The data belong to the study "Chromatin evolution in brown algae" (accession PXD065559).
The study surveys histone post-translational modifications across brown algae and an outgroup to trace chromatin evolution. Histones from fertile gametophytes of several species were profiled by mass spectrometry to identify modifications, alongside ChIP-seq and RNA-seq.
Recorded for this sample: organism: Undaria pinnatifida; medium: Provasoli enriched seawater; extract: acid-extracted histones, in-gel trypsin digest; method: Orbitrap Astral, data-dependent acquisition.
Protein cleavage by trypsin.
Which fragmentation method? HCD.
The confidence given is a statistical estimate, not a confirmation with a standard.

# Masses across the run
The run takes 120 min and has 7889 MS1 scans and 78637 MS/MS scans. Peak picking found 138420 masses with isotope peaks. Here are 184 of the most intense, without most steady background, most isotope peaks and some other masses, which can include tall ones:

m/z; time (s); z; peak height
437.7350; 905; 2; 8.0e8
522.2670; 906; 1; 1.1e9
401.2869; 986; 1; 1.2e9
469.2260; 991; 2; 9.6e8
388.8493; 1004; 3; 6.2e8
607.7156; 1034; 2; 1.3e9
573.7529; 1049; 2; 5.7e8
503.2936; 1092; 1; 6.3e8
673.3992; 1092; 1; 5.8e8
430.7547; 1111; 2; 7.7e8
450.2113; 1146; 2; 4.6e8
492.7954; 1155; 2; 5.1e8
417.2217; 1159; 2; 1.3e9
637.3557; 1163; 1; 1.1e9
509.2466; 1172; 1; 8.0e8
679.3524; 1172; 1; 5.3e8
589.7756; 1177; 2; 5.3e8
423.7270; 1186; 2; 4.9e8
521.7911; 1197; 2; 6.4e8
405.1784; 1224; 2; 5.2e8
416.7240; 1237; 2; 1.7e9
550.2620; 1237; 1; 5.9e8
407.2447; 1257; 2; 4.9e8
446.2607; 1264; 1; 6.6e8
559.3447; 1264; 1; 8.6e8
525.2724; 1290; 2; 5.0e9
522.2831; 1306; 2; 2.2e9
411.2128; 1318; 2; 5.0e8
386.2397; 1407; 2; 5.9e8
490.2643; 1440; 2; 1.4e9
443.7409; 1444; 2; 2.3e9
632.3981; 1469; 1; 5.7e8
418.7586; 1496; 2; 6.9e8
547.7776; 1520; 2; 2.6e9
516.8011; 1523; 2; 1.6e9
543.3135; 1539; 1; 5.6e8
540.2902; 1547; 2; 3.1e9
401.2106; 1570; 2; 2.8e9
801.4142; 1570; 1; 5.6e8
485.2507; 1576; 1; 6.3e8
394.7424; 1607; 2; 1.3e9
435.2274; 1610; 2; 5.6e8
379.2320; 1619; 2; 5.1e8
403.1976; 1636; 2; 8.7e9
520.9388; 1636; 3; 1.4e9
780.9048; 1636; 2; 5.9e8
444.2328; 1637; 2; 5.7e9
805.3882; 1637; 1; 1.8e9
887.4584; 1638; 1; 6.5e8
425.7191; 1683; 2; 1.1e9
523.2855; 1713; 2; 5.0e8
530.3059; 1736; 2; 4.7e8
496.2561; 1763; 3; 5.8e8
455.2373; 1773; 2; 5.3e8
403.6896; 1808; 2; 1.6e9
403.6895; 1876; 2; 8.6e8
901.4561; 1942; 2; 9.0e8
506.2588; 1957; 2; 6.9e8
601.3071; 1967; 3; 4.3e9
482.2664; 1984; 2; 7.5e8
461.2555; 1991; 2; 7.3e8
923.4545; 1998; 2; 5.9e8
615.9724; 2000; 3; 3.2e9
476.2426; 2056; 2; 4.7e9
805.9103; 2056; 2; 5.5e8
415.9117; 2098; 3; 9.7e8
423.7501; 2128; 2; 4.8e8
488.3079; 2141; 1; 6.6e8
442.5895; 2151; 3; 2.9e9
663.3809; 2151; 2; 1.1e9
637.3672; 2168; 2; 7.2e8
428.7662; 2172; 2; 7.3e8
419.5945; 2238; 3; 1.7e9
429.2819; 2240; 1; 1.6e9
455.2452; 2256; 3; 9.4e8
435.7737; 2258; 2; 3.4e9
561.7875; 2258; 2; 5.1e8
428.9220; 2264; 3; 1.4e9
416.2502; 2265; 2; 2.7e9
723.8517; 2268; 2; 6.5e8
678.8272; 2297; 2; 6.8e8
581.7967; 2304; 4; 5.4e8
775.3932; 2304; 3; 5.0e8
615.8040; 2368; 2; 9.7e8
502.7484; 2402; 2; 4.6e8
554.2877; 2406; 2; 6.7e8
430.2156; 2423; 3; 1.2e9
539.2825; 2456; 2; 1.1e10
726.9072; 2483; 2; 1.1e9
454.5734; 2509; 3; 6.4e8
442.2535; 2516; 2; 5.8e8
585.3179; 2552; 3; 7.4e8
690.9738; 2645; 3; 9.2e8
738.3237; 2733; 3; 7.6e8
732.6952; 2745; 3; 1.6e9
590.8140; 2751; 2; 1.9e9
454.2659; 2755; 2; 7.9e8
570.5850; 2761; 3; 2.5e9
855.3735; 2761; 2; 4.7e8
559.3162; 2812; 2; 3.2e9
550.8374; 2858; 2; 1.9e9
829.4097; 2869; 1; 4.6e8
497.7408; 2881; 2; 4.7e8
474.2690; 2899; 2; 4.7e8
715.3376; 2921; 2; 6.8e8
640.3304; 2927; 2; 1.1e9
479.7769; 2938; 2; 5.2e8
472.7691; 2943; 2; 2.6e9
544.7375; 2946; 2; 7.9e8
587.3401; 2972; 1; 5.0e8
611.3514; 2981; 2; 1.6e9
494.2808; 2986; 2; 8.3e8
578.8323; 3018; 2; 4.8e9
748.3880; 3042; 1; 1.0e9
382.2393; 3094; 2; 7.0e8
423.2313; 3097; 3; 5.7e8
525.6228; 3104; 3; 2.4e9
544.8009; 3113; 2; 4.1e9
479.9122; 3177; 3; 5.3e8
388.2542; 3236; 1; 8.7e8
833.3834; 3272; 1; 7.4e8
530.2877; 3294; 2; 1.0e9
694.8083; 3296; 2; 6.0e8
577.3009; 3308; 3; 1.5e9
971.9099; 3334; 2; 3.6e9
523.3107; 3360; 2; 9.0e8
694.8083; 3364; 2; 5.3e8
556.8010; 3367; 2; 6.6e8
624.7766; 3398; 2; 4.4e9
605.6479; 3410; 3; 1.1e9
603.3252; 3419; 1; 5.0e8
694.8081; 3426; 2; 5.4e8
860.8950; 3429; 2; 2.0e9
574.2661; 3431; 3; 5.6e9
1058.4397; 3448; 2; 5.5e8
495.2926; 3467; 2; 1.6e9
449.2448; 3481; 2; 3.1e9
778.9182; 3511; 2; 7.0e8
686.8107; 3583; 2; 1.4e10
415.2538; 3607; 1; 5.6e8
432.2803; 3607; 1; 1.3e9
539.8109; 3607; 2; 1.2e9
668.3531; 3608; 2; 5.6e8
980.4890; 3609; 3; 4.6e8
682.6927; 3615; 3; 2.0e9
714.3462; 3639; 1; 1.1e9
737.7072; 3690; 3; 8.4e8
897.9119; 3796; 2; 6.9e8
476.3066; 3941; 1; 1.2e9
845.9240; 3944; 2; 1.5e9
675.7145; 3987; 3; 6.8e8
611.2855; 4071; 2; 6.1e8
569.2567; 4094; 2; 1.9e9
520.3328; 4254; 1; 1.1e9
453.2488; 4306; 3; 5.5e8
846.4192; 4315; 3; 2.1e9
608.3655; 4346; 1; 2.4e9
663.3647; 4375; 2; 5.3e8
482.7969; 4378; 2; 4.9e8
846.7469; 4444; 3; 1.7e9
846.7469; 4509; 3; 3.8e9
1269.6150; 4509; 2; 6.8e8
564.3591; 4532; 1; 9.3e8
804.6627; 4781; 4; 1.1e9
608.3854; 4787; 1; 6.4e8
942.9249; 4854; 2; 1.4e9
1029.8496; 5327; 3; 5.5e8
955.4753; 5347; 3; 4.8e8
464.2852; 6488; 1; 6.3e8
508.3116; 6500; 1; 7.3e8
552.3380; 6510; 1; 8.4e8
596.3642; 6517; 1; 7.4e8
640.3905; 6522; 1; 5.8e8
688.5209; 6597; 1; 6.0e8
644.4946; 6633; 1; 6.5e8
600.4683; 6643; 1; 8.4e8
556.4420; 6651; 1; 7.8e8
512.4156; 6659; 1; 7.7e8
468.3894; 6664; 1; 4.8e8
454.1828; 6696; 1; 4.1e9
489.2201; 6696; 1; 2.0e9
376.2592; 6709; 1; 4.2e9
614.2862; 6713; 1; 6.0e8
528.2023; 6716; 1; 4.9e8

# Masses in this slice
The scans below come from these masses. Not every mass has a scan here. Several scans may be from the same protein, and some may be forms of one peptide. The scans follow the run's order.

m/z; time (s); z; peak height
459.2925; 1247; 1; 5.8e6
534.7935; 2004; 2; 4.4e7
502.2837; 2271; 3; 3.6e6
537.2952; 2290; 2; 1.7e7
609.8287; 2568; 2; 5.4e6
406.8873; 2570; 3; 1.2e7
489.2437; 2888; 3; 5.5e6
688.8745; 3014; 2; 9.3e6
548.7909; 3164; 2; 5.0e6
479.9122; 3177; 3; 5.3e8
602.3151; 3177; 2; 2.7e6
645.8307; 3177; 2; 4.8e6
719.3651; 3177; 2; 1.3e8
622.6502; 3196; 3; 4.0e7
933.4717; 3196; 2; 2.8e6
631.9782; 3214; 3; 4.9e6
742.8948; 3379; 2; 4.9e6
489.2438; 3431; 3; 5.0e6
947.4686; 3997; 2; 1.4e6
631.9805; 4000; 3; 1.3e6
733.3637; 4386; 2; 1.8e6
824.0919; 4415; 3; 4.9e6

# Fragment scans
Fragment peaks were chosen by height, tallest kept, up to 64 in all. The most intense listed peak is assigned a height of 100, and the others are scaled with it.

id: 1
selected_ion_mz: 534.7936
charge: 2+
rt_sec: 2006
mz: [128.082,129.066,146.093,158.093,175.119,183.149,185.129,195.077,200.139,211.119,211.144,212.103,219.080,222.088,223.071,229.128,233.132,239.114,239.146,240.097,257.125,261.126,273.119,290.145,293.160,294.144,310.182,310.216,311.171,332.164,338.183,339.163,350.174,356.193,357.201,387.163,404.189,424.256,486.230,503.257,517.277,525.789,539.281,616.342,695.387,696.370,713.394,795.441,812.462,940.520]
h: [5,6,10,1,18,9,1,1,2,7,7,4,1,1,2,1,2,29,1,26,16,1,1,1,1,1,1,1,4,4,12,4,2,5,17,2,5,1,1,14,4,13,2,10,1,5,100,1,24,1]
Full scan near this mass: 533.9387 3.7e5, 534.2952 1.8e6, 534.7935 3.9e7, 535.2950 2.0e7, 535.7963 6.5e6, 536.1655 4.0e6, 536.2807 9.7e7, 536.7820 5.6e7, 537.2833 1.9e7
Best match: QQVPLVNDR
How sure: 0.99
Other contenders: -
Source protein: Cytochrome b559 subunit alpha (psbE, A0A6B7IKF4, Scytosiphon promiscuus)
Peak identities: 713.394 is y(6), 239.114 is b(2)-H2O, 240.097 is b(2)-NH3, 812.462 is y(7), 175.119 is y(1), 357.201 is y(6)++, 257.125 is b(2), 503.257 is y(4), 525.789 is precursor-H2O++, 338.183 is b(3)-H2O, 616.342 is y(5), 183.149 is internal PL-CO, 211.144 is internal PL, 404.189 is y(3), 696.370 is y(6)-NH3, 356.193 is b(3), 339.163 is b(3)-NH3, 387.163 is y(3)-NH3, 539.281 is internal PLVND, 940.520 is y(8), 486.230 is y(4)-NH3, 695.387 is y(6)-H2O, 795.441 is y(7)-NH3, 290.145 is y(2), 229.128 is a(2), 273.119 is y(2)-NH3, 424.256 is internal PLVN, 158.093 is y(1)-NH3

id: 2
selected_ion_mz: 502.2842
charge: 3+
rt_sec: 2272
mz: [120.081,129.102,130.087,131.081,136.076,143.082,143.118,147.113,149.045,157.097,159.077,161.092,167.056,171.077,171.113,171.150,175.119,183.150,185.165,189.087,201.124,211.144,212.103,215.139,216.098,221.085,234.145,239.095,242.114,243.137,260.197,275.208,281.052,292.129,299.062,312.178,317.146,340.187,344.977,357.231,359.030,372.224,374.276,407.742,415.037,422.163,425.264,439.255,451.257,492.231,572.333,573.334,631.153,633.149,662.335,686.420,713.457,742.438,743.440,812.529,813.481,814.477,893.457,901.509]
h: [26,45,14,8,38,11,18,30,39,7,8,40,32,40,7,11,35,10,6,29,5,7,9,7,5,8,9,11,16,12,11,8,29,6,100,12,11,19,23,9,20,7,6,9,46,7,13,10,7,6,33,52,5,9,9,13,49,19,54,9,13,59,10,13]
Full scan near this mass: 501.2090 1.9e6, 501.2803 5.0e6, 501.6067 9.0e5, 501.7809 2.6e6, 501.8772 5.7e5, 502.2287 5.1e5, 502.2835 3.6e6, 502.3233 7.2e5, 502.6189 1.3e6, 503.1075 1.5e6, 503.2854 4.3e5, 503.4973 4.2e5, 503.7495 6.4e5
Best match: VGGSTYQVPIEVKK
How sure: 0.90
Other contenders: -
Source protein: Ribosomal protein S7 (rps7, A0A6B7II75, Scytosiphon promiscuus)
Peak identities: 713.457 is y(6), 129.102 is a(2), 136.076 is Imm-Y, 147.113 is y(1), 130.087 is y(1)-NH3, 812.529 is y(7), 357.231 is y(6)++, 275.208 is y(2), 157.097 is b(2), 374.276 is y(3)

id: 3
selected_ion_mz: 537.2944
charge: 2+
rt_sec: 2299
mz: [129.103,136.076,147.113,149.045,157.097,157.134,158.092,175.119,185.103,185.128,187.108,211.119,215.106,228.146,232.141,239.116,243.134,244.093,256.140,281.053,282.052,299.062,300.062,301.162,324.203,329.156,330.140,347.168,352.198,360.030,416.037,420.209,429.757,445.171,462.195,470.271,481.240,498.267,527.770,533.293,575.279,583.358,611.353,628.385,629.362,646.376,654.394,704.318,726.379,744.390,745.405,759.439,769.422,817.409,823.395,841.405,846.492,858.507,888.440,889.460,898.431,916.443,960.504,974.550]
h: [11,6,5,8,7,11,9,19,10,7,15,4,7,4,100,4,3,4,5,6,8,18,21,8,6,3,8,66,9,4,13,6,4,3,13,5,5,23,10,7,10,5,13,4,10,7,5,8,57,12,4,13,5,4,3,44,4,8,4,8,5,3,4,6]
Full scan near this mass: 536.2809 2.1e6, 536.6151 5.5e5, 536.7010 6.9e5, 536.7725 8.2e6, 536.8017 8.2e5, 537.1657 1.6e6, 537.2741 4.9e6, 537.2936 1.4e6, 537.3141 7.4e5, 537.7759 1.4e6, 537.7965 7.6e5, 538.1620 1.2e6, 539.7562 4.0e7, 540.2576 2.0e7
Best match: LANEIIDASK
How sure: 0.90
Other contenders: -
Source protein: Ribosomal protein S7 (rps7, A0A6B7II75, Scytosiphon promiscuus)
Peak identities: 157.134 is a(2), 129.103 is y(1)-H2O, 889.460 is y(8), 533.293 is y(5), 646.376 is y(6), 185.128 is b(2), 420.209 is y(4), 147.113 is y(1), 960.504 is y(9)

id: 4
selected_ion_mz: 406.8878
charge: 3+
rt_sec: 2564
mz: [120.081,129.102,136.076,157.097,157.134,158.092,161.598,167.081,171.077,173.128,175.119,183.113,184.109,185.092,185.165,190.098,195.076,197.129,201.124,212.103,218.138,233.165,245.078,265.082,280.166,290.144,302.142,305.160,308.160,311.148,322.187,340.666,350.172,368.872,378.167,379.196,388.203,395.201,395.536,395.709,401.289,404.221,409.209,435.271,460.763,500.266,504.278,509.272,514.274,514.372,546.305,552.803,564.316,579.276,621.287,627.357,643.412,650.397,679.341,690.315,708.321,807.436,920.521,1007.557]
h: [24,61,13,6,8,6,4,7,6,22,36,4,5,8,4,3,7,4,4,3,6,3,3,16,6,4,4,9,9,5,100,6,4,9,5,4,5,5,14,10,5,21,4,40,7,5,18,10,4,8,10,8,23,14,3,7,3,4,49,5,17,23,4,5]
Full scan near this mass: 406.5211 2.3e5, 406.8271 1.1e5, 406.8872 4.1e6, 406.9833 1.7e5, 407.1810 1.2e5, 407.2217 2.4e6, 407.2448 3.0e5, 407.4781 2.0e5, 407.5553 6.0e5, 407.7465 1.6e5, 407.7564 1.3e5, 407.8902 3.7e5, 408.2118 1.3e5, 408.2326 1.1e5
Best match: NPSLKDELFR
How sure: 0.99
Other contenders: -
Source protein: ATP synthase subunit 9, mitochondrial (atp9, V9PA57, Undaria pinnatifida)
Peak identities: 322.187 is y(2), 679.341 is y(5), 435.271 is y(3), 175.119 is y(1), 120.081 is Imm-F, 564.316 is y(4), 807.436 is y(6), 173.128 is internal SL-CO, 404.221 is y(6)++, 504.278 is y(8)++, 546.305 is y(4)-H2O, 395.709 is y(6)-NH3++, 368.872 is y(9)+++, 305.160 is y(2)-NH3, 185.092 is internal PS, 552.803 is y(9)++, 195.076 is b(2)-NH3, 167.081 is internal PS-H2O, 460.763 is y(7)++, 157.097 is internal PS-CO, 158.092 is y(1)-NH3, 218.138 is y(3)++, 1007.557 is y(8), 184.109 is a(2), 201.124 is internal SL, 183.113 is internal SL-H2O, 161.598 is y(2)++, 920.521 is y(7), 212.103 is b(2), 245.078 is internal DE

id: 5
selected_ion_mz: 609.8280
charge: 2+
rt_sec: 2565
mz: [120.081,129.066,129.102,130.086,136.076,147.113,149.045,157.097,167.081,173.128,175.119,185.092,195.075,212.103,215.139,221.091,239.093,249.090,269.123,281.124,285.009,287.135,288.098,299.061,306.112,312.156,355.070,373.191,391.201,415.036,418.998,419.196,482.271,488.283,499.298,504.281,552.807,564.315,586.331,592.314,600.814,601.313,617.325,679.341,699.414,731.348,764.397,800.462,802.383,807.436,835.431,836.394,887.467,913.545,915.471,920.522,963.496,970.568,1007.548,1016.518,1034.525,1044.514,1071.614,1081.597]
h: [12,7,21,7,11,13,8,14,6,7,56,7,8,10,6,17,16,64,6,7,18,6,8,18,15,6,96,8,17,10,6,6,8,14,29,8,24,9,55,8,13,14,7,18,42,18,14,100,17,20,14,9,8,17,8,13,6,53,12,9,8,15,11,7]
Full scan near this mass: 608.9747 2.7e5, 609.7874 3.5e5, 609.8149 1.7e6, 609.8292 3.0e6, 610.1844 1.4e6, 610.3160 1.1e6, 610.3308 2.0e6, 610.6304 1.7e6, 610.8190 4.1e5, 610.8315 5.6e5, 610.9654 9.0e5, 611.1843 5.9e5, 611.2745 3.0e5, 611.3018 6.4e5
Same neutral mass as scan 4, at another charge and at about the same time. Recurring here: that scan's y(1), y(4), y(5), y(6), y(7), y(8), y(8)++ and y(9)++.
Best match: NPSLKDELFR
How sure: 0.99
Other contenders: -
Source protein: ATP synthase subunit 9, mitochondrial (atp9, V9PA57, Undaria pinnatifida)
Peak identities: 175.119 is y(1), 552.807 is y(9)++, 807.436 is y(6), 679.341 is y(5), 601.313 is precursor-NH3++, 920.522 is y(7), 120.081 is Imm-F, 1007.548 is y(8), 212.103 is b(2), 564.315 is y(4), 504.281 is y(8)++, 195.075 is b(2)-NH3, 281.124 is b(3)-H2O

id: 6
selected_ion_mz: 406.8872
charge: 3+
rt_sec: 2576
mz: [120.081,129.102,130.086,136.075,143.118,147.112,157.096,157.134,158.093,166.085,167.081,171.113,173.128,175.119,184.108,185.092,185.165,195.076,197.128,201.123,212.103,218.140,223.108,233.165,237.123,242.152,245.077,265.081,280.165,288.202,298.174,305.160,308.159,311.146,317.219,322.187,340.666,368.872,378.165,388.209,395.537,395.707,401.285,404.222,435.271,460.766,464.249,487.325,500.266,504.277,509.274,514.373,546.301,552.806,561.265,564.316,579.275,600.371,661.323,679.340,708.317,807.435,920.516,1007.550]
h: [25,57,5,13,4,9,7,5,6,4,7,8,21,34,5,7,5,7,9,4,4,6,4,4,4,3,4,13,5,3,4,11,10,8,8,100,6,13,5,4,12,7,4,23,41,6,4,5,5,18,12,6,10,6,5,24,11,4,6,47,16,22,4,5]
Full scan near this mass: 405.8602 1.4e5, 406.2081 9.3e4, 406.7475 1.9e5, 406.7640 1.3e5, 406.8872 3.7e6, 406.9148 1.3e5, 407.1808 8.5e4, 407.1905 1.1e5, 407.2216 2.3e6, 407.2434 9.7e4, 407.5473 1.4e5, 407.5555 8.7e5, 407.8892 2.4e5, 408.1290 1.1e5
Same neutral mass as scan 5, at another charge and at about the same time. The peaks in common include scan 5's y(1), y(4), y(5), y(6), y(7), y(8), y(8)++ and y(9)++.
Best match: NPSLKDELFR
How sure: 0.99
Other contenders: -
Source protein: ATP synthase subunit 9, mitochondrial (atp9, V9PA57, Undaria pinnatifida)
Peak identities: 322.187 is y(2), 679.340 is y(5), 435.271 is y(3), 175.119 is y(1), 120.081 is Imm-F, 564.316 is y(4), 404.222 is y(6)++, 807.435 is y(6), 173.128 is internal SL-CO, 504.277 is y(8)++, 368.872 is y(9)+++, 305.160 is y(2)-NH3, 546.301 is y(4)-H2O, 195.076 is b(2)-NH3, 157.096 is internal PS-CO, 395.707 is y(6)-NH3++, 185.092 is internal PS, 167.081 is internal PS-H2O, 552.806 is y(9)++, 158.093 is y(1)-NH3, 460.766 is y(7)++, 218.140 is y(3)++, 661.323 is y(5)-H2O, 184.108 is a(2), 1007.550 is y(8), 280.165 is internal PSL-H2O, 201.123 is internal SL, 212.103 is b(2), 245.077 is internal DE, 920.516 is y(7), 298.174 is internal PSL

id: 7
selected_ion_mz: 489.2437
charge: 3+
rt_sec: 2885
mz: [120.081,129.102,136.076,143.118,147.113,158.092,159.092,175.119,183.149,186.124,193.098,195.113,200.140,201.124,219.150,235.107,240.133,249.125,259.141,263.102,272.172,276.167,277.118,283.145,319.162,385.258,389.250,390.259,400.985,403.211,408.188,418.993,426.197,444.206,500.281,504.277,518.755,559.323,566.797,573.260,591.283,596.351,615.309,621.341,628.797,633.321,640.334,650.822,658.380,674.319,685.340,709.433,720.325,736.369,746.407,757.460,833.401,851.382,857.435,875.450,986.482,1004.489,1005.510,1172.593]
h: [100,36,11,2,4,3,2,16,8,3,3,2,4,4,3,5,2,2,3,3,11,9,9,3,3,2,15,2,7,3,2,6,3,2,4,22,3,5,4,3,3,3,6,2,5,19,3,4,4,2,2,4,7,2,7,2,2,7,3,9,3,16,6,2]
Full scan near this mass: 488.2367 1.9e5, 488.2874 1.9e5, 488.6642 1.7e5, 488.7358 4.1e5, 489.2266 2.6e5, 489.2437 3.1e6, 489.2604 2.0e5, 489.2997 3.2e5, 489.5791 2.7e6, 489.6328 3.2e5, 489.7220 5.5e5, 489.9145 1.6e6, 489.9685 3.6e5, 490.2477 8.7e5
Best match: [Formyl]-FSAKEELEDLTR
How sure: 0.85
Other contenders: -
Source protein: Cytochrome b559 subunit alpha (psbE, A0A6B7IKF4, Scytosiphon promiscuus)
Peak identities: 120.081 is Imm-F, 504.277 is y(4), 633.321 is y(5), 175.119 is y(1), 1004.489 is y(8), 389.250 is y(3), 276.167 is y(2), 875.450 is y(7), 720.325 is b(6), 746.407 is y(6), 615.309 is y(5)-H2O, 235.107 is a(2), 200.140 is internal AK, 566.797 is y(9)++, 259.141 is y(2)-NH3, 986.482 is y(8)-H2O, 857.435 is y(7)-H2O, 186.124 is y(3)-H2O++, 158.092 is y(1)-NH3, 573.260 is b(5)-H2O, 591.283 is b(5), 263.102 is b(2), 833.401 is b(7)

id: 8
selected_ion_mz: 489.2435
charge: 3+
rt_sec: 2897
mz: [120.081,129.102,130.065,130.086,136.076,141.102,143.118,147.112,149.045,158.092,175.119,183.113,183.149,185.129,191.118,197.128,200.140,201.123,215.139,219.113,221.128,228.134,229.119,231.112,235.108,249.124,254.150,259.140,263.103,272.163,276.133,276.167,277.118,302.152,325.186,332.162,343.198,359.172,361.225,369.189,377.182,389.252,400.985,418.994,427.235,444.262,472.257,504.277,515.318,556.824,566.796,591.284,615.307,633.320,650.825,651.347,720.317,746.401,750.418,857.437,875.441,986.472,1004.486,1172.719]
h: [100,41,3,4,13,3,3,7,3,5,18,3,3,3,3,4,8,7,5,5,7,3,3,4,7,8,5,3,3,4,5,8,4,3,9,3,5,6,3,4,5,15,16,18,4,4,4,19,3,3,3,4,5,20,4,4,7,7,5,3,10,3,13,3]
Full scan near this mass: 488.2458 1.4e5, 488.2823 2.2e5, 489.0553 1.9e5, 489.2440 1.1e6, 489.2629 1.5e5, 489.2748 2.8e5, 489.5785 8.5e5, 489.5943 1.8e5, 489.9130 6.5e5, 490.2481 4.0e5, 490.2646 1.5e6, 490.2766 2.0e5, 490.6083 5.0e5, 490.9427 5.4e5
The same precursor as scan 7 and at about the same time. The peaks in common include scan 7's y(2), y(3), y(4), y(5), y(6), y(7), y(8) and y(9)++.
Best match: [Formyl]-FSAKEELEDLTR
How sure: 0.85
Other contenders: -
Source protein: Cytochrome b559 subunit alpha (psbE, A0A6B7IKF4, Scytosiphon promiscuus)
Peak identities: 120.081 is Imm-F, 633.320 is y(5), 504.277 is y(4), 175.119 is y(1), 389.252 is y(3), 1004.486 is y(8), 875.441 is y(7), 200.140 is internal AK, 276.167 is y(2), 720.317 is b(6), 746.401 is y(6), 201.123 is internal DL-CO, 235.108 is a(2), 158.092 is y(1)-NH3, 215.139 is internal LT, 615.307 is y(5)-H2O, 591.284 is b(5), 197.128 is internal LT-H2O, 986.472 is y(8)-H2O, 229.119 is internal DL, 857.437 is y(7)-H2O, 566.796 is y(9)++, 259.140 is y(2)-NH3, 263.103 is b(2)

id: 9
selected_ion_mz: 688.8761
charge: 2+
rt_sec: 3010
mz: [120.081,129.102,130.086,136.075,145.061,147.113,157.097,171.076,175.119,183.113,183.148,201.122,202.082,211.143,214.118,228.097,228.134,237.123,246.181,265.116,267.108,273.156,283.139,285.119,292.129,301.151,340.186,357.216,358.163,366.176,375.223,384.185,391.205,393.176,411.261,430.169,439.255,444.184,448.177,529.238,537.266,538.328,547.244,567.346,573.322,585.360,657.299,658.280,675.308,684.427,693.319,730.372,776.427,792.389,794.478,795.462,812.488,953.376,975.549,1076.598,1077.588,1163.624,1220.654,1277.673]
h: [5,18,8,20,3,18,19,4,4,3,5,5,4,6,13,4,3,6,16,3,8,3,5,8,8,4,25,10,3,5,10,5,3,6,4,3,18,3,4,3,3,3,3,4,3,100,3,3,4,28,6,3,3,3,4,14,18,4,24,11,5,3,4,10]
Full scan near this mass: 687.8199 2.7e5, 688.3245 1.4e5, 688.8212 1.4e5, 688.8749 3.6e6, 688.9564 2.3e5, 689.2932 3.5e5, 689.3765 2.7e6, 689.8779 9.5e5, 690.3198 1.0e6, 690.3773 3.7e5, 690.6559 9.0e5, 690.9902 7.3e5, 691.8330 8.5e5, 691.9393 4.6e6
Against scan 2, this peptide measures about 128.09 Da lighter. Shared peaks include scan 2's b(2) and y(1). Shifted by that mass: scan 2's y(3) to 246.181 (y(2) here), y(6) to 585.360 (y(5) here), y(7) to 684.427 (y(6) here).
Best match: VGGSTYQVPIEVK
How sure: 0.99
Other contenders: -
Source protein: Ribosomal protein S7 (rps7, A0A6B7II75, Scytosiphon promiscuus)
Peak identities: 585.360 is y(5), 684.427 is y(6), 340.186 is internal PIE, 975.549 is y(8), 136.075 is Imm-Y, 157.097 is b(2), 129.102 is a(2), 147.113 is y(1), 812.488 is y(7), 439.255 is internal VPIE, 246.181 is y(2), 795.462 is y(7)-NH3, 214.118 is b(3), 1076.598 is y(9), 1277.673 is y(12), 375.223 is y(3), 357.216 is y(3)-H2O, 130.086 is y(1)-NH3, 292.129 is internal YQ, 211.143 is internal PI, 237.123 is internal TY-CO, 693.319 is b(7), 393.176 is internal TYQ, 183.148 is internal PI-CO, 283.139 is b(4)-H2O, 384.185 is b(5)-H2O, 675.308 is b(7)-H2O, 794.478 is y(7)-H2O, 1220.654 is y(11), 202.082 is internal GGS, 301.151 is b(4), 567.346 is y(5)-H2O, 265.116 is internal TY, 792.389 is b(8), 273.156 is a(4), 1163.624 is y(10), 145.061 is internal GS, 547.244 is b(6)-H2O, 228.134 is internal QV

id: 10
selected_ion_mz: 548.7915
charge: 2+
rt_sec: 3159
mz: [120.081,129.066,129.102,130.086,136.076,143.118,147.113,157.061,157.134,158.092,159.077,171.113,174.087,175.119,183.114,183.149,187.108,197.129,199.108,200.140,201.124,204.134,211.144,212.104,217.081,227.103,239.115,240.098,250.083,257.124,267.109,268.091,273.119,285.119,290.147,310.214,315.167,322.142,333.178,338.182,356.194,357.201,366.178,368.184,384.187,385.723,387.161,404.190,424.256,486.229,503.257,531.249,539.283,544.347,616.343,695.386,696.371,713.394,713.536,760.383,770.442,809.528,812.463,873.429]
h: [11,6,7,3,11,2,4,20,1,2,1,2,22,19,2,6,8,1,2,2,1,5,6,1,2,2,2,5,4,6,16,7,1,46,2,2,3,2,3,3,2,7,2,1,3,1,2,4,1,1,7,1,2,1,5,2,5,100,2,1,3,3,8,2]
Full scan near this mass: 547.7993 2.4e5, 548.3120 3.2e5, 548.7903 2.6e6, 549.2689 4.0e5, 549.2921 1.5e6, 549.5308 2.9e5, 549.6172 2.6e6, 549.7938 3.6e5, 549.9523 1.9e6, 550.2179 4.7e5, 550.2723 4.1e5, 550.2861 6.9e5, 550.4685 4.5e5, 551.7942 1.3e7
Relative to scan 1, this peptide measures about 28.00 Da heavier. Shared peaks include scan 1's y(1), y(2), y(3), y(4), y(5), y(6), y(6)++ and y(7). Shifted by that mass: scan 1's b(2) to 285.119, b(3) to 384.187.
Best match: [Formyl]-QQVPLVNDR
How sure: 0.90
Other contenders: -
Source protein: Cytochrome b559 subunit alpha (psbE, A0A6B7IKF4, Scytosiphon promiscuus)
Peak identities: 713.394 is y(6), 285.119 is b(2), 157.061 is b(1), 175.119 is y(1), 267.109 is b(2)-H2O, 812.463 is y(7), 503.257 is y(4), 268.091 is b(2)-NH3, 357.201 is y(6)++, 183.149 is internal PL-CO, 211.144 is internal PL, 257.124 is a(2), 129.066 is a(1), 696.371 is y(6)-NH3, 616.343 is y(5), 404.190 is y(3), 384.187 is b(3), 356.194 is a(3), 387.161 is y(3)-NH3, 158.092 is y(1)-NH3, 310.214 is internal VPL, 366.178 is b(3)-H2O, 290.147 is y(2), 695.386 is y(6)-H2O, 539.283 is internal PLVND, 486.229 is y(4)-NH3, 424.256 is internal PLVN, 197.129 is internal VP, 273.119 is y(2)-NH3

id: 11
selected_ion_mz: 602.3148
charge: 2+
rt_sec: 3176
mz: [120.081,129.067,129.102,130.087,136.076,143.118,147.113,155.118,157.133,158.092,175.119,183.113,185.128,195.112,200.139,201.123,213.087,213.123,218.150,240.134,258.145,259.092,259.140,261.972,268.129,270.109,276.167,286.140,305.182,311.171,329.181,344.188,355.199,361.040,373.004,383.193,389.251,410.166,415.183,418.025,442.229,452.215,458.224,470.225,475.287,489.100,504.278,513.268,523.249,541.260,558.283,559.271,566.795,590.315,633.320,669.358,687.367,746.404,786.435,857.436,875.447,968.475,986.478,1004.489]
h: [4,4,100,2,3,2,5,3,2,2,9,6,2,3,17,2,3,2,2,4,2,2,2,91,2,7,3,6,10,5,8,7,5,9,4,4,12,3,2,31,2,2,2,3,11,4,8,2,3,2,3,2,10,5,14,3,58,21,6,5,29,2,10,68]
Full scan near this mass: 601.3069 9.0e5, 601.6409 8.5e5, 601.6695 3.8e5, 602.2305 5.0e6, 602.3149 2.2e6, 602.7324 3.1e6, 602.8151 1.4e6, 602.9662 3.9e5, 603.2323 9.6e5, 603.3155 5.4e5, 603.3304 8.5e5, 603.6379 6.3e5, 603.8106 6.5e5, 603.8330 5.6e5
Relative to scan 8, this peptide measures about 262.09 Da lighter. Recurring here: that scan's y(2), y(3), y(4), y(5), y(6), y(7), y(8) and y(9)++. Shifted by that mass: that scan's b(5) to 329.181 (b(3) here), b(6) to 458.224 (b(4) here).
Best match: AKEELEDLTR
How sure: 0.99
Other contenders: -
Source protein: Cytochrome b559 subunit alpha (psbE, A0A6B7IKF4, Scytosiphon promiscuus)
Peak identities: 1004.489 is y(8), 875.447 is y(7), 746.404 is y(6), 200.139 is b(2), 633.320 is y(5), 389.251 is y(3), 566.795 is y(9)++, 986.478 is y(8)-H2O, 175.119 is y(1), 504.278 is y(4), 329.181 is b(3), 183.113 is b(2)-NH3, 311.171 is b(3)-H2O, 857.436 is y(7)-H2O, 276.167 is y(2), 558.283 is y(9)-NH3++, 259.140 is y(2)-NH3, 458.224 is b(4), 158.092 is y(1)-NH3

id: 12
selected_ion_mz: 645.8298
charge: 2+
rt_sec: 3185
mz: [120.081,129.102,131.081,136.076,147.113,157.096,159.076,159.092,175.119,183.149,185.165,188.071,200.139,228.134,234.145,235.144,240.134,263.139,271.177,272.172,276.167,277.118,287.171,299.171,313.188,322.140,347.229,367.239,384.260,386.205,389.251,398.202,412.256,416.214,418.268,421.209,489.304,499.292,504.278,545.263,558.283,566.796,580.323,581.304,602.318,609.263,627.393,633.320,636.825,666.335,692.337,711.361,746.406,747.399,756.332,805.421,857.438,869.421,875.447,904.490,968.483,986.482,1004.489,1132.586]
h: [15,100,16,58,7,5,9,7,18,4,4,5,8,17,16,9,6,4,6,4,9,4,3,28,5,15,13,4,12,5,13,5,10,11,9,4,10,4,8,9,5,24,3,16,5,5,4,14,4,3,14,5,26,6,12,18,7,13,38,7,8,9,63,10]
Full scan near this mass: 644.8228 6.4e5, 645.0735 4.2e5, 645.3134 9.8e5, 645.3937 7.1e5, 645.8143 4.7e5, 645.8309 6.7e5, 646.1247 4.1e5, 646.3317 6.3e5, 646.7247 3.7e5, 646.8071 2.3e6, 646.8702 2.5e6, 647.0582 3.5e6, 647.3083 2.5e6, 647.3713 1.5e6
Compared with scan 11, the neutral mass is about 87.03 Da heavier. The two peak together, so the shorter may have broken off the longer in the ion source. The peaks in common include that scan's y(2), y(3), y(4), y(5), y(6), y(7), y(8) and y(9)++. Shifted by that mass: that scan's b(2) to 287.171 (b(3) here), b(3) to 416.214 (b(4) here).
Best match: SAKEELEDLTR
How sure: 0.99
Other contenders: -
Source protein: Cytochrome b559 subunit alpha (psbE, A0A6B7IKF4, Scytosiphon promiscuus)
Peak identities: 1004.489 is y(8), 875.447 is y(7), 746.406 is y(6), 566.796 is y(9)++, 175.119 is y(1), 131.081 is a(2), 633.320 is y(5), 389.251 is y(3), 416.214 is b(4), 1132.586 is y(9), 986.482 is y(8)-H2O, 276.167 is y(2), 159.076 is b(2), 504.278 is y(4), 857.438 is y(7)-H2O, 398.202 is b(4)-H2O, 602.318 is y(10)++, 558.283 is y(9)-NH3++, 636.825 is precursor-H2O++, 287.171 is b(3)

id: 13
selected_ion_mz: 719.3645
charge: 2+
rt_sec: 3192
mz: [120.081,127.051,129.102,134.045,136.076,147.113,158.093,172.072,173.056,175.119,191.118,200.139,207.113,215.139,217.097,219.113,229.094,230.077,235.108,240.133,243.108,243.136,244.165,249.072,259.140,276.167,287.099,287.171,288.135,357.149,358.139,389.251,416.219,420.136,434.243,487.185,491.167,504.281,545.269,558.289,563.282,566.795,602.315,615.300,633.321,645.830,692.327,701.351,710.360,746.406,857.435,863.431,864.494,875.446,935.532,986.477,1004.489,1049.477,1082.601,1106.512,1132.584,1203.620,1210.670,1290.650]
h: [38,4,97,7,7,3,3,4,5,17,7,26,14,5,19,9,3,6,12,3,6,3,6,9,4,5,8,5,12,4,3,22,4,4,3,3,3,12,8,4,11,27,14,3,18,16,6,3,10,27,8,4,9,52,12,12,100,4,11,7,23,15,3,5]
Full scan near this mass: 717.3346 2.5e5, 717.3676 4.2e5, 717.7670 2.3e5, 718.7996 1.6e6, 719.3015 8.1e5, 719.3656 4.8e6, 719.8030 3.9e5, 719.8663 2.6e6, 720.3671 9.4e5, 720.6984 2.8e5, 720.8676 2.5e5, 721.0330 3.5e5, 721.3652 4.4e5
Compared with scan 8, the neutral mass is about 27.99 Da lighter. Recurring here: that scan's y(2), y(3), y(4), y(5), y(6), y(7), y(8) and y(9)++. Shifted by that mass: scan 8's b(2) to 235.108, b(5) to 563.282, b(6) to 692.327.
Best match: FSAKEELEDLTR
How sure: 0.99
Other contenders: -
Source protein: Cytochrome b559 subunit alpha (psbE, A0A6B7IKF4, Scytosiphon promiscuus)
Peak identities: 1004.489 is y(8), 875.446 is y(7), 120.081 is Imm-F, 746.406 is y(6), 566.795 is y(9)++, 200.139 is internal AK, 1132.584 is y(9), 389.251 is y(3), 217.097 is b(2)-H2O, 633.321 is y(5), 175.119 is y(1), 645.830 is y(11)++, 1203.620 is y(10), 602.315 is y(10)++, 207.113 is a(2), 288.135 is b(3)-H2O, 986.477 is y(8)-H2O, 235.108 is b(2), 504.281 is y(4), 563.282 is b(5), 710.360 is precursor-H2O++, 545.269 is b(5)-H2O, 857.435 is y(7)-H2O, 692.327 is b(6), 215.139 is internal LT, 1290.650 is y(11), 287.171 is internal SAK, 276.167 is y(2), 259.140 is y(2)-NH3, 1049.477 is b(9), 434.243 is b(4), 243.136 is internal EL, 158.093 is y(1)-NH3

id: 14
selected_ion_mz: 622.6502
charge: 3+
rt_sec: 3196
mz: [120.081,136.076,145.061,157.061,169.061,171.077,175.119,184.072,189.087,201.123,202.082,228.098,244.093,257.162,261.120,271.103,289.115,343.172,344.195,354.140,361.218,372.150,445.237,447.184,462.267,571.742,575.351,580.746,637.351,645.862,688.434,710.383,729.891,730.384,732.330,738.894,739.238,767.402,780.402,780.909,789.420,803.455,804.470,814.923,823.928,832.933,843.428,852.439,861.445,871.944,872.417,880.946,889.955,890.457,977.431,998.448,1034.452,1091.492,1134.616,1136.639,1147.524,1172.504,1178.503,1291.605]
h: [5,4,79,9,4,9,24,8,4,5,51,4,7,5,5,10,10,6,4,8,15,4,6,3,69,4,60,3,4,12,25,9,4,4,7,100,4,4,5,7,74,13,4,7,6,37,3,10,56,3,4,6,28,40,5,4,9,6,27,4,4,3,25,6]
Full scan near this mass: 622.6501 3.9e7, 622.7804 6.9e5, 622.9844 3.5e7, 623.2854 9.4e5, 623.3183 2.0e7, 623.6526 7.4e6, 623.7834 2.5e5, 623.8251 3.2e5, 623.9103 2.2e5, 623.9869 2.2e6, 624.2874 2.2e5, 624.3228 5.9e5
Best match: SGGSTGERPFSDIITSVR
How sure: 0.99
Other contenders: -
Source protein: Cytochrome b559 subunit alpha (psbE, A0A6B7IKF4, Scytosiphon promiscuus)
Peak identities: 738.894 is y(13)++, 145.061 is b(2), 789.420 is y(14)++, 462.267 is y(4), 575.351 is y(5), 861.445 is y(16)++, 202.082 is b(3), 890.457 is y(17)++ M+1, 832.933 is y(15)++, 889.955 is y(17)++, 1134.616 is y(10), 1178.503 is b(12), 688.434 is y(6), 175.119 is y(1), 361.218 is y(3), 803.455 is y(7), 645.862 is y(11)++, 271.103 is b(4)-H2O, 289.115 is b(4), 852.439 is y(16)-H2O++, 710.383 is y(12)++, 171.077 is internal ST-H2O, 184.072 is b(3)-H2O, 780.909 is y(14)-NH3++, 732.330 is b(8), 343.172 is internal GER, 823.928 is y(15)-H2O++, 445.237 is y(4)-NH3, 880.946 is y(17)-H2O++, 261.120 is a(4), 257.162 is y(2)-NH3, 120.081 is Imm-F, 637.351 is y(11)-NH3++, 189.087 is internal ST, 344.195 is y(3)-NH3, 729.891 is y(13)-H2O++, 730.384 is y(13)-NH3++, 372.150 is b(5)-H2O, 447.184 is b(6), 580.746 is b(12)-H2O++

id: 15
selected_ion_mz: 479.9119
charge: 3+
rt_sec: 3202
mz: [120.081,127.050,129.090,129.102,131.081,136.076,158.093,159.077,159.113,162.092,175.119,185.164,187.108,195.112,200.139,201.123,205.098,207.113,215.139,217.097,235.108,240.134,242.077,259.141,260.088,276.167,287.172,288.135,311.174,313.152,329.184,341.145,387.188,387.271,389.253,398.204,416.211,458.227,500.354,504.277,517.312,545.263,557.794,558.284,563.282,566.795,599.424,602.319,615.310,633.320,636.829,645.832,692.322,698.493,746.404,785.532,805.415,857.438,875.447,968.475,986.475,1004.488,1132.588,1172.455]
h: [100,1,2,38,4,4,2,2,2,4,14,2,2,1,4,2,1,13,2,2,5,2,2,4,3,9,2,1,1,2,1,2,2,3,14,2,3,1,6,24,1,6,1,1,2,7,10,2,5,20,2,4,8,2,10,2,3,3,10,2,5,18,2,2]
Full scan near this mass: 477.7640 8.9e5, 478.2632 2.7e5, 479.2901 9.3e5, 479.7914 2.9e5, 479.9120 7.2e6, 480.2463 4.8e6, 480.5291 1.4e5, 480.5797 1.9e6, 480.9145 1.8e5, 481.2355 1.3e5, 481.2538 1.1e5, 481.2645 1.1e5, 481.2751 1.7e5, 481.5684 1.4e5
Same neutral mass as scan 13, in a different charge state and at about the same time. The peaks in common include that scan's y(5), y(6), y(7), y(8), y(9), y(9)++, y(10)++ and y(11)++.
Best match: FSAKEELEDLTR
How sure: 0.99
Other contenders: -
Source protein: Cytochrome b559 subunit alpha (psbE, A0A6B7IKF4, Scytosiphon promiscuus)
Peak identities: 120.081 is Imm-F, 504.277 is y(4), 633.320 is y(5), 1004.488 is y(8), 389.253 is y(3), 175.119 is y(1), 207.113 is a(2), 746.404 is y(6), 875.447 is y(7), 276.167 is y(2), 692.322 is b(6), 566.795 is y(9)++, 986.475 is y(8)-H2O, 235.108 is b(2), 615.310 is y(5)-H2O, 259.141 is y(2)-NH3, 645.832 is y(11)++, 200.139 is internal AK, 131.081 is internal SA-CO, 416.211 is internal SAKE, 857.438 is y(7)-H2O, 805.415 is b(7), 287.172 is internal SAK, 563.282 is b(5), 158.093 is y(1)-NH3, 159.077 is internal SA, 1132.588 is y(9), 215.139 is internal LT, 217.097 is b(2)-H2O, 602.319 is y(10)++, 387.188 is internal KEE, 636.829 is y(11)-H2O++, 558.284 is y(9)-NH3++, 288.135 is b(3)-H2O, 311.174 is internal AKE-H2O, 458.227 is internal AKEE, 557.794 is y(9)-H2O++, 329.184 is internal AKE

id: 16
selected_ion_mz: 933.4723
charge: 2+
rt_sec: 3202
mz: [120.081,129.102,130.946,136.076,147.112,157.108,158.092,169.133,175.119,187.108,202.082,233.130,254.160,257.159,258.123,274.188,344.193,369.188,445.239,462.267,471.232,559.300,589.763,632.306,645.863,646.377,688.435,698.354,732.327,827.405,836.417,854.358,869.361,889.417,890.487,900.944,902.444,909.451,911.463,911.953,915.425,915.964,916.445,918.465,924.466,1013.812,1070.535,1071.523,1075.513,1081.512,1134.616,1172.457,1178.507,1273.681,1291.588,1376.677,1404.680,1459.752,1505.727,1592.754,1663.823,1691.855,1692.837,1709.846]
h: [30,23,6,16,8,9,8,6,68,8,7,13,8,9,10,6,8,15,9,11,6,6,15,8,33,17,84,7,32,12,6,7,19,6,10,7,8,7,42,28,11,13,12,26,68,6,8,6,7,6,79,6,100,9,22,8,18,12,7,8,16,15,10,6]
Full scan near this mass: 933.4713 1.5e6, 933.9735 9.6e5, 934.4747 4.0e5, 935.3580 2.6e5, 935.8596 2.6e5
The same neutral mass as scan 14, in a different charge state and at about the same time. The peaks in common include scan 14's b(3), b(8), b(12), y(1), y(4), y(6), y(10) and y(11)++.
Best match: SGGSTGERPFSDIITSVR
How sure: 0.99
Other contenders: -
Source protein: Cytochrome b559 subunit alpha (psbE, A0A6B7IKF4, Scytosiphon promiscuus)
Peak identities: 1178.507 is b(12), 688.435 is y(6), 1134.616 is y(10), 175.119 is y(1), 924.466 is precursor-H2O++, 645.863 is y(11)++, 732.327 is b(8), 120.081 is Imm-F, 1291.588 is b(13), 1404.680 is b(14), 589.763 is b(12)++, 1459.752 is y(13)-NH3, 462.267 is y(4), 890.487 is y(8), 257.159 is y(2)-NH3, 445.239 is y(4)-NH3, 1273.681 is y(11)-NH3, 157.108 is y(1)-H2O, 1592.754 is b(16), 1376.677 is a(14), 254.160 is internal RP, 344.193 is y(3)-NH3, 187.108 is internal SV, 158.092 is y(1)-NH3, 1505.727 is b(15), 202.082 is b(3), 559.300 is y(10)-NH3++, 274.188 is y(2)

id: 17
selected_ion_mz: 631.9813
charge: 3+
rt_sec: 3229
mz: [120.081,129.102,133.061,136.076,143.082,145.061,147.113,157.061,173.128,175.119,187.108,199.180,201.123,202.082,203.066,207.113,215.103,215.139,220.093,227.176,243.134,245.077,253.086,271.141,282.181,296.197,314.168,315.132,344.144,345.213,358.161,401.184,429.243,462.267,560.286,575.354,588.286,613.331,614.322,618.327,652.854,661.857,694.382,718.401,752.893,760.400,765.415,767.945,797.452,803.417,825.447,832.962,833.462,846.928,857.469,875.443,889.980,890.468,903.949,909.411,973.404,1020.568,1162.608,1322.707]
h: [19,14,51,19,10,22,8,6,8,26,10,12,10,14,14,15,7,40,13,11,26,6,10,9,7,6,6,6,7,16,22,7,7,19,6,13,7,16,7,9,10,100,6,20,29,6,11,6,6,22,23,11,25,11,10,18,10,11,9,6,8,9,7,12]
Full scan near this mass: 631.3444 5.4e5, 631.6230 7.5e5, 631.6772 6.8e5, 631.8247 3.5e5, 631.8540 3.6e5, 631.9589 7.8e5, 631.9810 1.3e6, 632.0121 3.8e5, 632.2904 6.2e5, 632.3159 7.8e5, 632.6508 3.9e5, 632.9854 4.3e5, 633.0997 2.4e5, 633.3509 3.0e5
Against scan 16, this peptide measures about 27.99 Da heavier. Shared peaks include scan 16's b(3), y(1) and y(4). Shifted by that mass: scan 16's y(10) to 1162.608.
Best match: SGGSTGERPFS[Formyl]DIITSVR
How sure: 0.80
Other contenders: -
Source protein: Cytochrome b559 subunit alpha (psbE, A0A6B7IKF4, Scytosiphon promiscuus), if the peptide is right
Peak identities: 752.893 is y(13)++, 175.119 is y(1), 803.417 is y(14)++, 145.061 is b(2), 462.267 is y(4), 120.081 is Imm-F, 875.443 is y(16)++, 202.082 is b(3), 575.354 is y(5), 846.928 is y(15)++, 903.949 is y(17)++, 1162.608 is y(10), 344.144 is internal S[Formyl]DI

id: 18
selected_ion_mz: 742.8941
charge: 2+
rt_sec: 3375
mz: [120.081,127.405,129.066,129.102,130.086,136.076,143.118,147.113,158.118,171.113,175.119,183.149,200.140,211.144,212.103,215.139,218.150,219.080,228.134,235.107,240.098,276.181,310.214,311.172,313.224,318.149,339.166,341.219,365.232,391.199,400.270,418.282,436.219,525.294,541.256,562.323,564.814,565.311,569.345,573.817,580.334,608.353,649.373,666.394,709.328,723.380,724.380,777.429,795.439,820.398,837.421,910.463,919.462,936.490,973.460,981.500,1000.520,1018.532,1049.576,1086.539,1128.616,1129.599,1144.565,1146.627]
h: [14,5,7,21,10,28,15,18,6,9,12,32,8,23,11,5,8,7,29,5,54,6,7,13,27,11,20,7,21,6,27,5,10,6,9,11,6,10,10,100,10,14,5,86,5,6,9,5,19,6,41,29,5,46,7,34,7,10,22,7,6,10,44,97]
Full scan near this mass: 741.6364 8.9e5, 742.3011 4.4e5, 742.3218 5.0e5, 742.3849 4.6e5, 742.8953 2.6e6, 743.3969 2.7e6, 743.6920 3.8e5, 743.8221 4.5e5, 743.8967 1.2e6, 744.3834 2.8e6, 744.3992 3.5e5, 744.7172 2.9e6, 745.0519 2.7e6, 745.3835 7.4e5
Best match: [Gln->pyro-Glu]-QQVPLVNDRFSAK
How sure: 0.99
Other contenders: -
Source protein: Cytochrome b559 subunit alpha (psbE, A0A6B7IKF4, Scytosiphon promiscuus)
Peak identities: 573.817 is y(10)++, 1146.627 is y(10), 240.098 is b(2), 936.490 is y(8), 837.421 is y(7), 183.149 is internal PL-CO, 228.134 is internal QV, 211.144 is internal PL, 1049.576 is y(9), 129.102 is y(1)-H2O, 339.166 is b(3), 147.113 is y(1), 608.353 is y(5), 120.081 is Imm-F, 311.172 is a(3), 212.103 is a(2), 436.219 is b(4), 130.086 is y(1)-NH3, 1129.599 is y(10)-NH3, 200.140 is y(2)-H2O, 218.150 is y(2), 310.214 is internal VPL, 1128.616 is y(10)-H2O, 723.380 is y(6), 525.294 is y(9)++, 820.398 is y(7)-NH3, 564.814 is y(10)-H2O++, 919.462 is y(8)-NH3, 235.107 is internal FS

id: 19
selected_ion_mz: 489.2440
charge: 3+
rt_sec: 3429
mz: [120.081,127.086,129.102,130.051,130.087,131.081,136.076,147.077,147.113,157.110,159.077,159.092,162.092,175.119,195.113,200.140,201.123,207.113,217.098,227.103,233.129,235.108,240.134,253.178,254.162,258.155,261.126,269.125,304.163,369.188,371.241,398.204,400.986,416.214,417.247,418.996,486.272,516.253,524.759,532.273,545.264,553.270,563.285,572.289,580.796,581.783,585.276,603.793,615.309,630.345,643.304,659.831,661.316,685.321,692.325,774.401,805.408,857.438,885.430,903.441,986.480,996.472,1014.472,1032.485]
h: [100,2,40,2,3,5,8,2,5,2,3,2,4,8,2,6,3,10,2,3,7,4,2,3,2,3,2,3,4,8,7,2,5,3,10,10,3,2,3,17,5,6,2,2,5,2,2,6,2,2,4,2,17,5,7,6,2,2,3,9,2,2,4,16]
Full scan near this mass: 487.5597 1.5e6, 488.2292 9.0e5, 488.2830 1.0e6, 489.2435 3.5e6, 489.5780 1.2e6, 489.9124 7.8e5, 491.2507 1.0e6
Relative to scan 13, this peptide measures about 28.00 Da heavier. Shared peaks include scan 13's b(2), b(5), b(6) and y(1). Moved by the same mass: scan 13's y(2) to 304.163, y(3) to 417.247, y(4) to 532.273, y(5) to 661.316, y(6) to 774.401.
Best match: FSAKEELEDLT[Formyl]R
How sure: 0.90
Other contenders: -
Source protein: Cytochrome b559 subunit alpha (psbE, A0A6B7IKF4, Scytosiphon promiscuus)
Peak identities: 120.081 is Imm-F, 532.273 is y(4), 661.316 is y(5), 1032.485 is y(8), 207.113 is a(2), 417.247 is y(3), 903.441 is y(7), 175.119 is y(1), 692.325 is b(6), 774.401 is y(6), 200.140 is internal AK, 580.796 is y(9)++, 545.264 is b(5)-H2O, 131.081 is internal SA-CO, 643.304 is y(5)-H2O, 304.163 is y(2), 235.108 is b(2), 1014.472 is y(8)-H2O, 416.214 is internal SAKE, 885.430 is y(7)-H2O, 159.077 is internal SA, 581.783 is b(10)++, 157.110 is y(1)-H2O, 805.408 is b(7), 659.831 is y(11)++, 563.285 is b(5), 217.098 is b(2)-H2O, 572.289 is y(9)-NH3++

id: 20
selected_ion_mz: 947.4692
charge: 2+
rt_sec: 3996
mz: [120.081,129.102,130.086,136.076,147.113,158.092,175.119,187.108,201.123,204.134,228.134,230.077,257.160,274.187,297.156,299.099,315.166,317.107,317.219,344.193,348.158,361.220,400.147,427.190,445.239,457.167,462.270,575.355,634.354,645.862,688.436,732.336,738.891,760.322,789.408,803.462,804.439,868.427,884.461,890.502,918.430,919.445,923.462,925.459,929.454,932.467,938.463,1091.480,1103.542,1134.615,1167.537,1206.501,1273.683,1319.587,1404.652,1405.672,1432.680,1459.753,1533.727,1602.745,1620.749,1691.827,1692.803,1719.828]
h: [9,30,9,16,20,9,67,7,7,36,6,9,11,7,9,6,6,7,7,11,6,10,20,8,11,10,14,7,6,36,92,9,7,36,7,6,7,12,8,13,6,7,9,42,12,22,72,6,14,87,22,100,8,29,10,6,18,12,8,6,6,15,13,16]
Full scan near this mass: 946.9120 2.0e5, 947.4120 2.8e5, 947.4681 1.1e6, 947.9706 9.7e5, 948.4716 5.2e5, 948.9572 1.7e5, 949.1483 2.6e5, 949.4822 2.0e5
Against scan 16, this peptide measures about 27.99 Da heavier. The peaks in common include scan 16's y(1), y(2), y(4), y(6), y(8), y(10) and y(11)++. Moved by the same mass: that scan's b(3) to 230.077, b(8) to 760.322, b(12) to 1206.501, b(13) to 1319.587, b(14) to 1432.680.
Best match: [Formyl]-SGGSTGERPFSDIITSVR
How sure: 0.80
Other contenders: -
Source protein: Cytochrome b559 subunit alpha (psbE, A0A6B7IKF4, Scytosiphon promiscuus), if the peptide is right
Peak identities: 1206.501 is b(12), 688.436 is y(6), 1134.615 is y(10), 938.463 is precursor-H2O++, 175.119 is y(1), 760.322 is b(8), 645.862 is y(11)++, 1319.587 is b(13), 400.147 is b(5)-H2O, 1432.680 is b(14), 1719.828 is b(17), 1691.827 is a(17), 462.270 is y(4), 890.502 is y(8), 1459.753 is y(13)-NH3, 344.193 is y(3)-NH3, 257.160 is y(2)-NH3, 445.239 is y(4)-NH3, 361.220 is y(3), 457.167 is b(6)-H2O, 120.081 is Imm-F, 230.077 is b(3), 158.092 is y(1)-NH3, 1533.727 is b(15), 1273.683 is y(11)-NH3, 317.107 is b(4), 187.108 is internal SV, 575.355 is y(5), 738.891 is y(13)++, 274.187 is y(2), 789.408 is y(14)++, 299.099 is b(4)-H2O, 1091.480 is b(11), 803.462 is y(7), 1620.749 is b(16), 1602.745 is b(16)-H2O

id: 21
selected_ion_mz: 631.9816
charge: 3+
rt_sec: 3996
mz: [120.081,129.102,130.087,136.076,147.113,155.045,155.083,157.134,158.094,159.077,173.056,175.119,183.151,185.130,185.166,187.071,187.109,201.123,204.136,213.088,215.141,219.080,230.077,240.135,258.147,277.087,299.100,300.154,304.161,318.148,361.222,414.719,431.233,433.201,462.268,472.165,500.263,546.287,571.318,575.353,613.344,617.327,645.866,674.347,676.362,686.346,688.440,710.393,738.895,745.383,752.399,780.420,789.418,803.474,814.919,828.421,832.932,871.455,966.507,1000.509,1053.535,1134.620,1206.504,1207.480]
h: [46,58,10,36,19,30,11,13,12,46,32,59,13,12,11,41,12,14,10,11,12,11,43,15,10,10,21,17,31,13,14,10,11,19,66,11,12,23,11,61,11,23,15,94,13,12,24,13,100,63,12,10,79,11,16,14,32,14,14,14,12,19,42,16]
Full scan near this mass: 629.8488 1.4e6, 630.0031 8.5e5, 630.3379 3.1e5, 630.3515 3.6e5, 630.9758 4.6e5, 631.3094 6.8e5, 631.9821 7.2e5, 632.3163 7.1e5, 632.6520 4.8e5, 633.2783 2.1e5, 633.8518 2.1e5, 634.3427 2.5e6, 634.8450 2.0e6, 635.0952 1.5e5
Compared with scan 16, this peptide measures about 27.99 Da heavier. The peaks in common include that scan's y(1), y(4), y(6), y(10) and y(11)++. Moved by the same mass: scan 16's b(3) to 230.077, b(12) to 1206.504.
Best match: [Formyl]-SGGSTGERPFSDIITSVR
How sure: 0.90
Other contenders: -
Source protein: Cytochrome b559 subunit alpha (psbE, A0A6B7IKF4, Scytosiphon promiscuus)
Peak identities: 738.895 is y(13)++, 789.418 is y(14)++, 462.268 is y(4), 575.353 is y(5), 175.119 is y(1), 159.077 is internal TG, 120.081 is Imm-F, 230.077 is b(3), 1206.504 is b(12), 187.071 is internal GE, 832.932 is y(15)++, 173.056 is b(2), 155.045 is b(2)-H2O, 688.440 is y(6), 299.100 is b(4)-H2O, 1134.620 is y(10), 645.866 is y(11)++, 361.222 is y(3), 710.393 is y(12)++, 187.109 is internal SV, 215.141 is internal IT, 158.094 is y(1)-NH3, 803.474 is y(7), 780.420 is y(14)-H2O++

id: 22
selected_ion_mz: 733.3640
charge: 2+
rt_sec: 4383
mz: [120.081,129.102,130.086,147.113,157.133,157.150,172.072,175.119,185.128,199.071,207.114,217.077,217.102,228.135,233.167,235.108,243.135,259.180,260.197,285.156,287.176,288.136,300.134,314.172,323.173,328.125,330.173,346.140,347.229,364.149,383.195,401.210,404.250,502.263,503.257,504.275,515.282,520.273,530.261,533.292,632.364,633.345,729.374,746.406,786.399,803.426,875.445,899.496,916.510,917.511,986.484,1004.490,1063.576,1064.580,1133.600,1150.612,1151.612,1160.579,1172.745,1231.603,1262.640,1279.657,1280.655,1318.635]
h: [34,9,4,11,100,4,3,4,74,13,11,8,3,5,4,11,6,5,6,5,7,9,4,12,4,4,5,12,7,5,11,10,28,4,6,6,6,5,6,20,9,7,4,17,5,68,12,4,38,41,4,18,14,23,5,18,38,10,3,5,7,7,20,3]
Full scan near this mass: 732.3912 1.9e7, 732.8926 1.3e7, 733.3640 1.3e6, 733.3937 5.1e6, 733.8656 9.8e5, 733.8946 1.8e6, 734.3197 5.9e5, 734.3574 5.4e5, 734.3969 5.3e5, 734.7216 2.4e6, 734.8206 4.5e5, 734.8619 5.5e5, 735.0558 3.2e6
Same neutral mass as scan 7, at another charge, but 25 min later. A modification may sit on another residue here, which would move the fragments between the two sites. Shared peaks include that scan's y(1), y(4), y(6), y(7) and y(8).
Best match: FSAK[Formyl]EELEDLTR
How sure: 0.75
Other contenders: -
Source protein: Cytochrome b559 subunit alpha (psbE, A0A6B7IKF4, Scytosiphon promiscuus), if the peptide is right
Peak identities: 120.081 is Imm-F, 1004.490 is y(8), 746.406 is y(6), 875.445 is y(7), 207.114 is a(2), 235.108 is b(2), 1160.579 is y(9), 288.136 is b(3)-H2O, 504.275 is y(4), 1231.603 is y(10), 175.119 is y(1), 986.484 is y(8)-H2O, 729.374 is y(6)-NH3, 1318.635 is y(11)

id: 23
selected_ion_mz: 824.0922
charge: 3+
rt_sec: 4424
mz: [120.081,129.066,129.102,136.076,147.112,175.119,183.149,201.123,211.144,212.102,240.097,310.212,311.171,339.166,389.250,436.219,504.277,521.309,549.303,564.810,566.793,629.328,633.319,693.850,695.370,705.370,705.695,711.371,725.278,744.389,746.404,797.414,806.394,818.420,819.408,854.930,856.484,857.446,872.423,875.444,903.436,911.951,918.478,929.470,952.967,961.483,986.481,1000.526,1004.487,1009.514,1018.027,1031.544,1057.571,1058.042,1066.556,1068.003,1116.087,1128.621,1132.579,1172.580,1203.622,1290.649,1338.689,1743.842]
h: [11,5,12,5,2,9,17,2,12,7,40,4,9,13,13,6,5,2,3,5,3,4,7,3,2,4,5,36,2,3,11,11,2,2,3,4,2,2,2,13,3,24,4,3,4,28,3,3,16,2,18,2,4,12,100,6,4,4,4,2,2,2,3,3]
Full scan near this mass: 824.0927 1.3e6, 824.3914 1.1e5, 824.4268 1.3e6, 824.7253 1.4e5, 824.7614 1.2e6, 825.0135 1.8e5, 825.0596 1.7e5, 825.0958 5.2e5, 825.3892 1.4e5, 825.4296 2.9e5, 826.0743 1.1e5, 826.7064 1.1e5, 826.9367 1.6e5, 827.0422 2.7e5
Compared with scan 18, the neutral mass is about 985.48 Da heavier. Shared peaks include scan 18's b(2), b(3) and b(4). Moved by the same mass, divided by the ion's charge: that scan's y(1) to 1132.579 (y(9) here), y(2) to 1203.622 (y(10) here), y(9)++ to 1018.027 (y(17)++ here), y(10)++ to 1066.556 (y(18)++ here).
Best match: [Gln->pyro-Glu]-QQVPLVNDRFSAKEELEDLTR
How sure: 0.99
Other contenders: -
Source protein: Cytochrome b559 subunit alpha (psbE, A0A6B7IKF4, Scytosiphon promiscuus)
Peak identities: 1066.556 is y(18)++, 240.097 is b(2), 711.371 is y(18)+++, 961.483 is y(16)++, 911.951 is y(15)++, 1018.027 is y(17)++, 183.149 is internal PL-CO, 1004.487 is y(8), 339.166 is b(3), 389.250 is y(3), 875.444 is y(7), 1058.042 is y(18)-NH3++, 211.144 is internal PL, 797.414 is y(13)++, 120.081 is Imm-F, 746.404 is y(6), 175.119 is y(1), 311.171 is a(3), 633.319 is y(5), 212.102 is a(2), 436.219 is b(4), 504.277 is y(4), 952.967 is y(16)-NH3++, 854.930 is y(14)++, 310.212 is internal VPL, 1116.087 is y(19)++, 1132.579 is y(9), 566.793 is y(9)++, 903.436 is y(15)-NH3++, 986.481 is y(8)-H2O, 549.303 is b(5), 1338.689 is b(12), 744.389 is y(19)+++, 818.420 is precursor-NH3+++, 1290.649 is y(11), 1009.514 is y(17)-NH3++, 1203.622 is y(10), 521.309 is a(5)

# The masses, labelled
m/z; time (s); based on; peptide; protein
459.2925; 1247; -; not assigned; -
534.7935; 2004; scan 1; QQVPLVNDR; psbE
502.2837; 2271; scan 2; VGGSTYQVPIEVKK; rps7
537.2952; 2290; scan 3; LANEIIDASK; rps7
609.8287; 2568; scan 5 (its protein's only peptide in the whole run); NPSLKDELFR; atp9 (rests on one peptide)
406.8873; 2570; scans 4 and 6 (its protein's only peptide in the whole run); NPSLKDELFR; atp9 (rests on one peptide)
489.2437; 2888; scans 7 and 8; [Formyl]-FSAKEELEDLTR; psbE
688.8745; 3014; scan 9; VGGSTYQVPIEVK; rps7
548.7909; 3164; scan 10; [Formyl]-QQVPLVNDR; psbE
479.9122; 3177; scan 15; FSAKEELEDLTR; psbE
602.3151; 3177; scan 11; AKEELEDLTR; psbE
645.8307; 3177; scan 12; SAKEELEDLTR; psbE
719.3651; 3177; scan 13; FSAKEELEDLTR; psbE
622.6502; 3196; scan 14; SGGSTGERPFSDIITSVR; psbE
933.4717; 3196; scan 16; SGGSTGERPFSDIITSVR; psbE
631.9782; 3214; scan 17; SGGSTGERPFS[Formyl]DIITSVR (uncertain); psbE, if the peptide is right
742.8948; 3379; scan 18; [Gln->pyro-Glu]-QQVPLVNDRFSAK; psbE
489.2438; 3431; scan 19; FSAKEELEDLT[Formyl]R; psbE
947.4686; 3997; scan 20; [Formyl]-SGGSTGERPFSDIITSVR (uncertain); psbE, if the peptide is right
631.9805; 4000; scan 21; [Formyl]-SGGSTGERPFSDIITSVR; psbE
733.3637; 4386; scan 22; FSAK[Formyl]EELEDLTR (uncertain); psbE, if the peptide is right
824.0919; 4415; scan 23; [Gln->pyro-Glu]-QQVPLVNDRFSAKEELEDLTR; psbE

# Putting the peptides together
- Scans 1, 7, 8, 10, 11, 12, 13, 14, 15, 16, 18, 19, 21 and 23: 7 peptides of Cytochrome b559 subunit alpha (psbE, A0A6B7IKF4, Scytosiphon promiscuus). These scans cover residues 2-19 and 62-82 of its 84 residues. Scans 17, 20 and 22 may belong here too.
- Scans 2, 3 and 9: 3 peptides of Ribosomal protein S7 (rps7, A0A6B7II75, Scytosiphon promiscuus). These scans cover residues 80-93 and 120-129 of its 156 residues.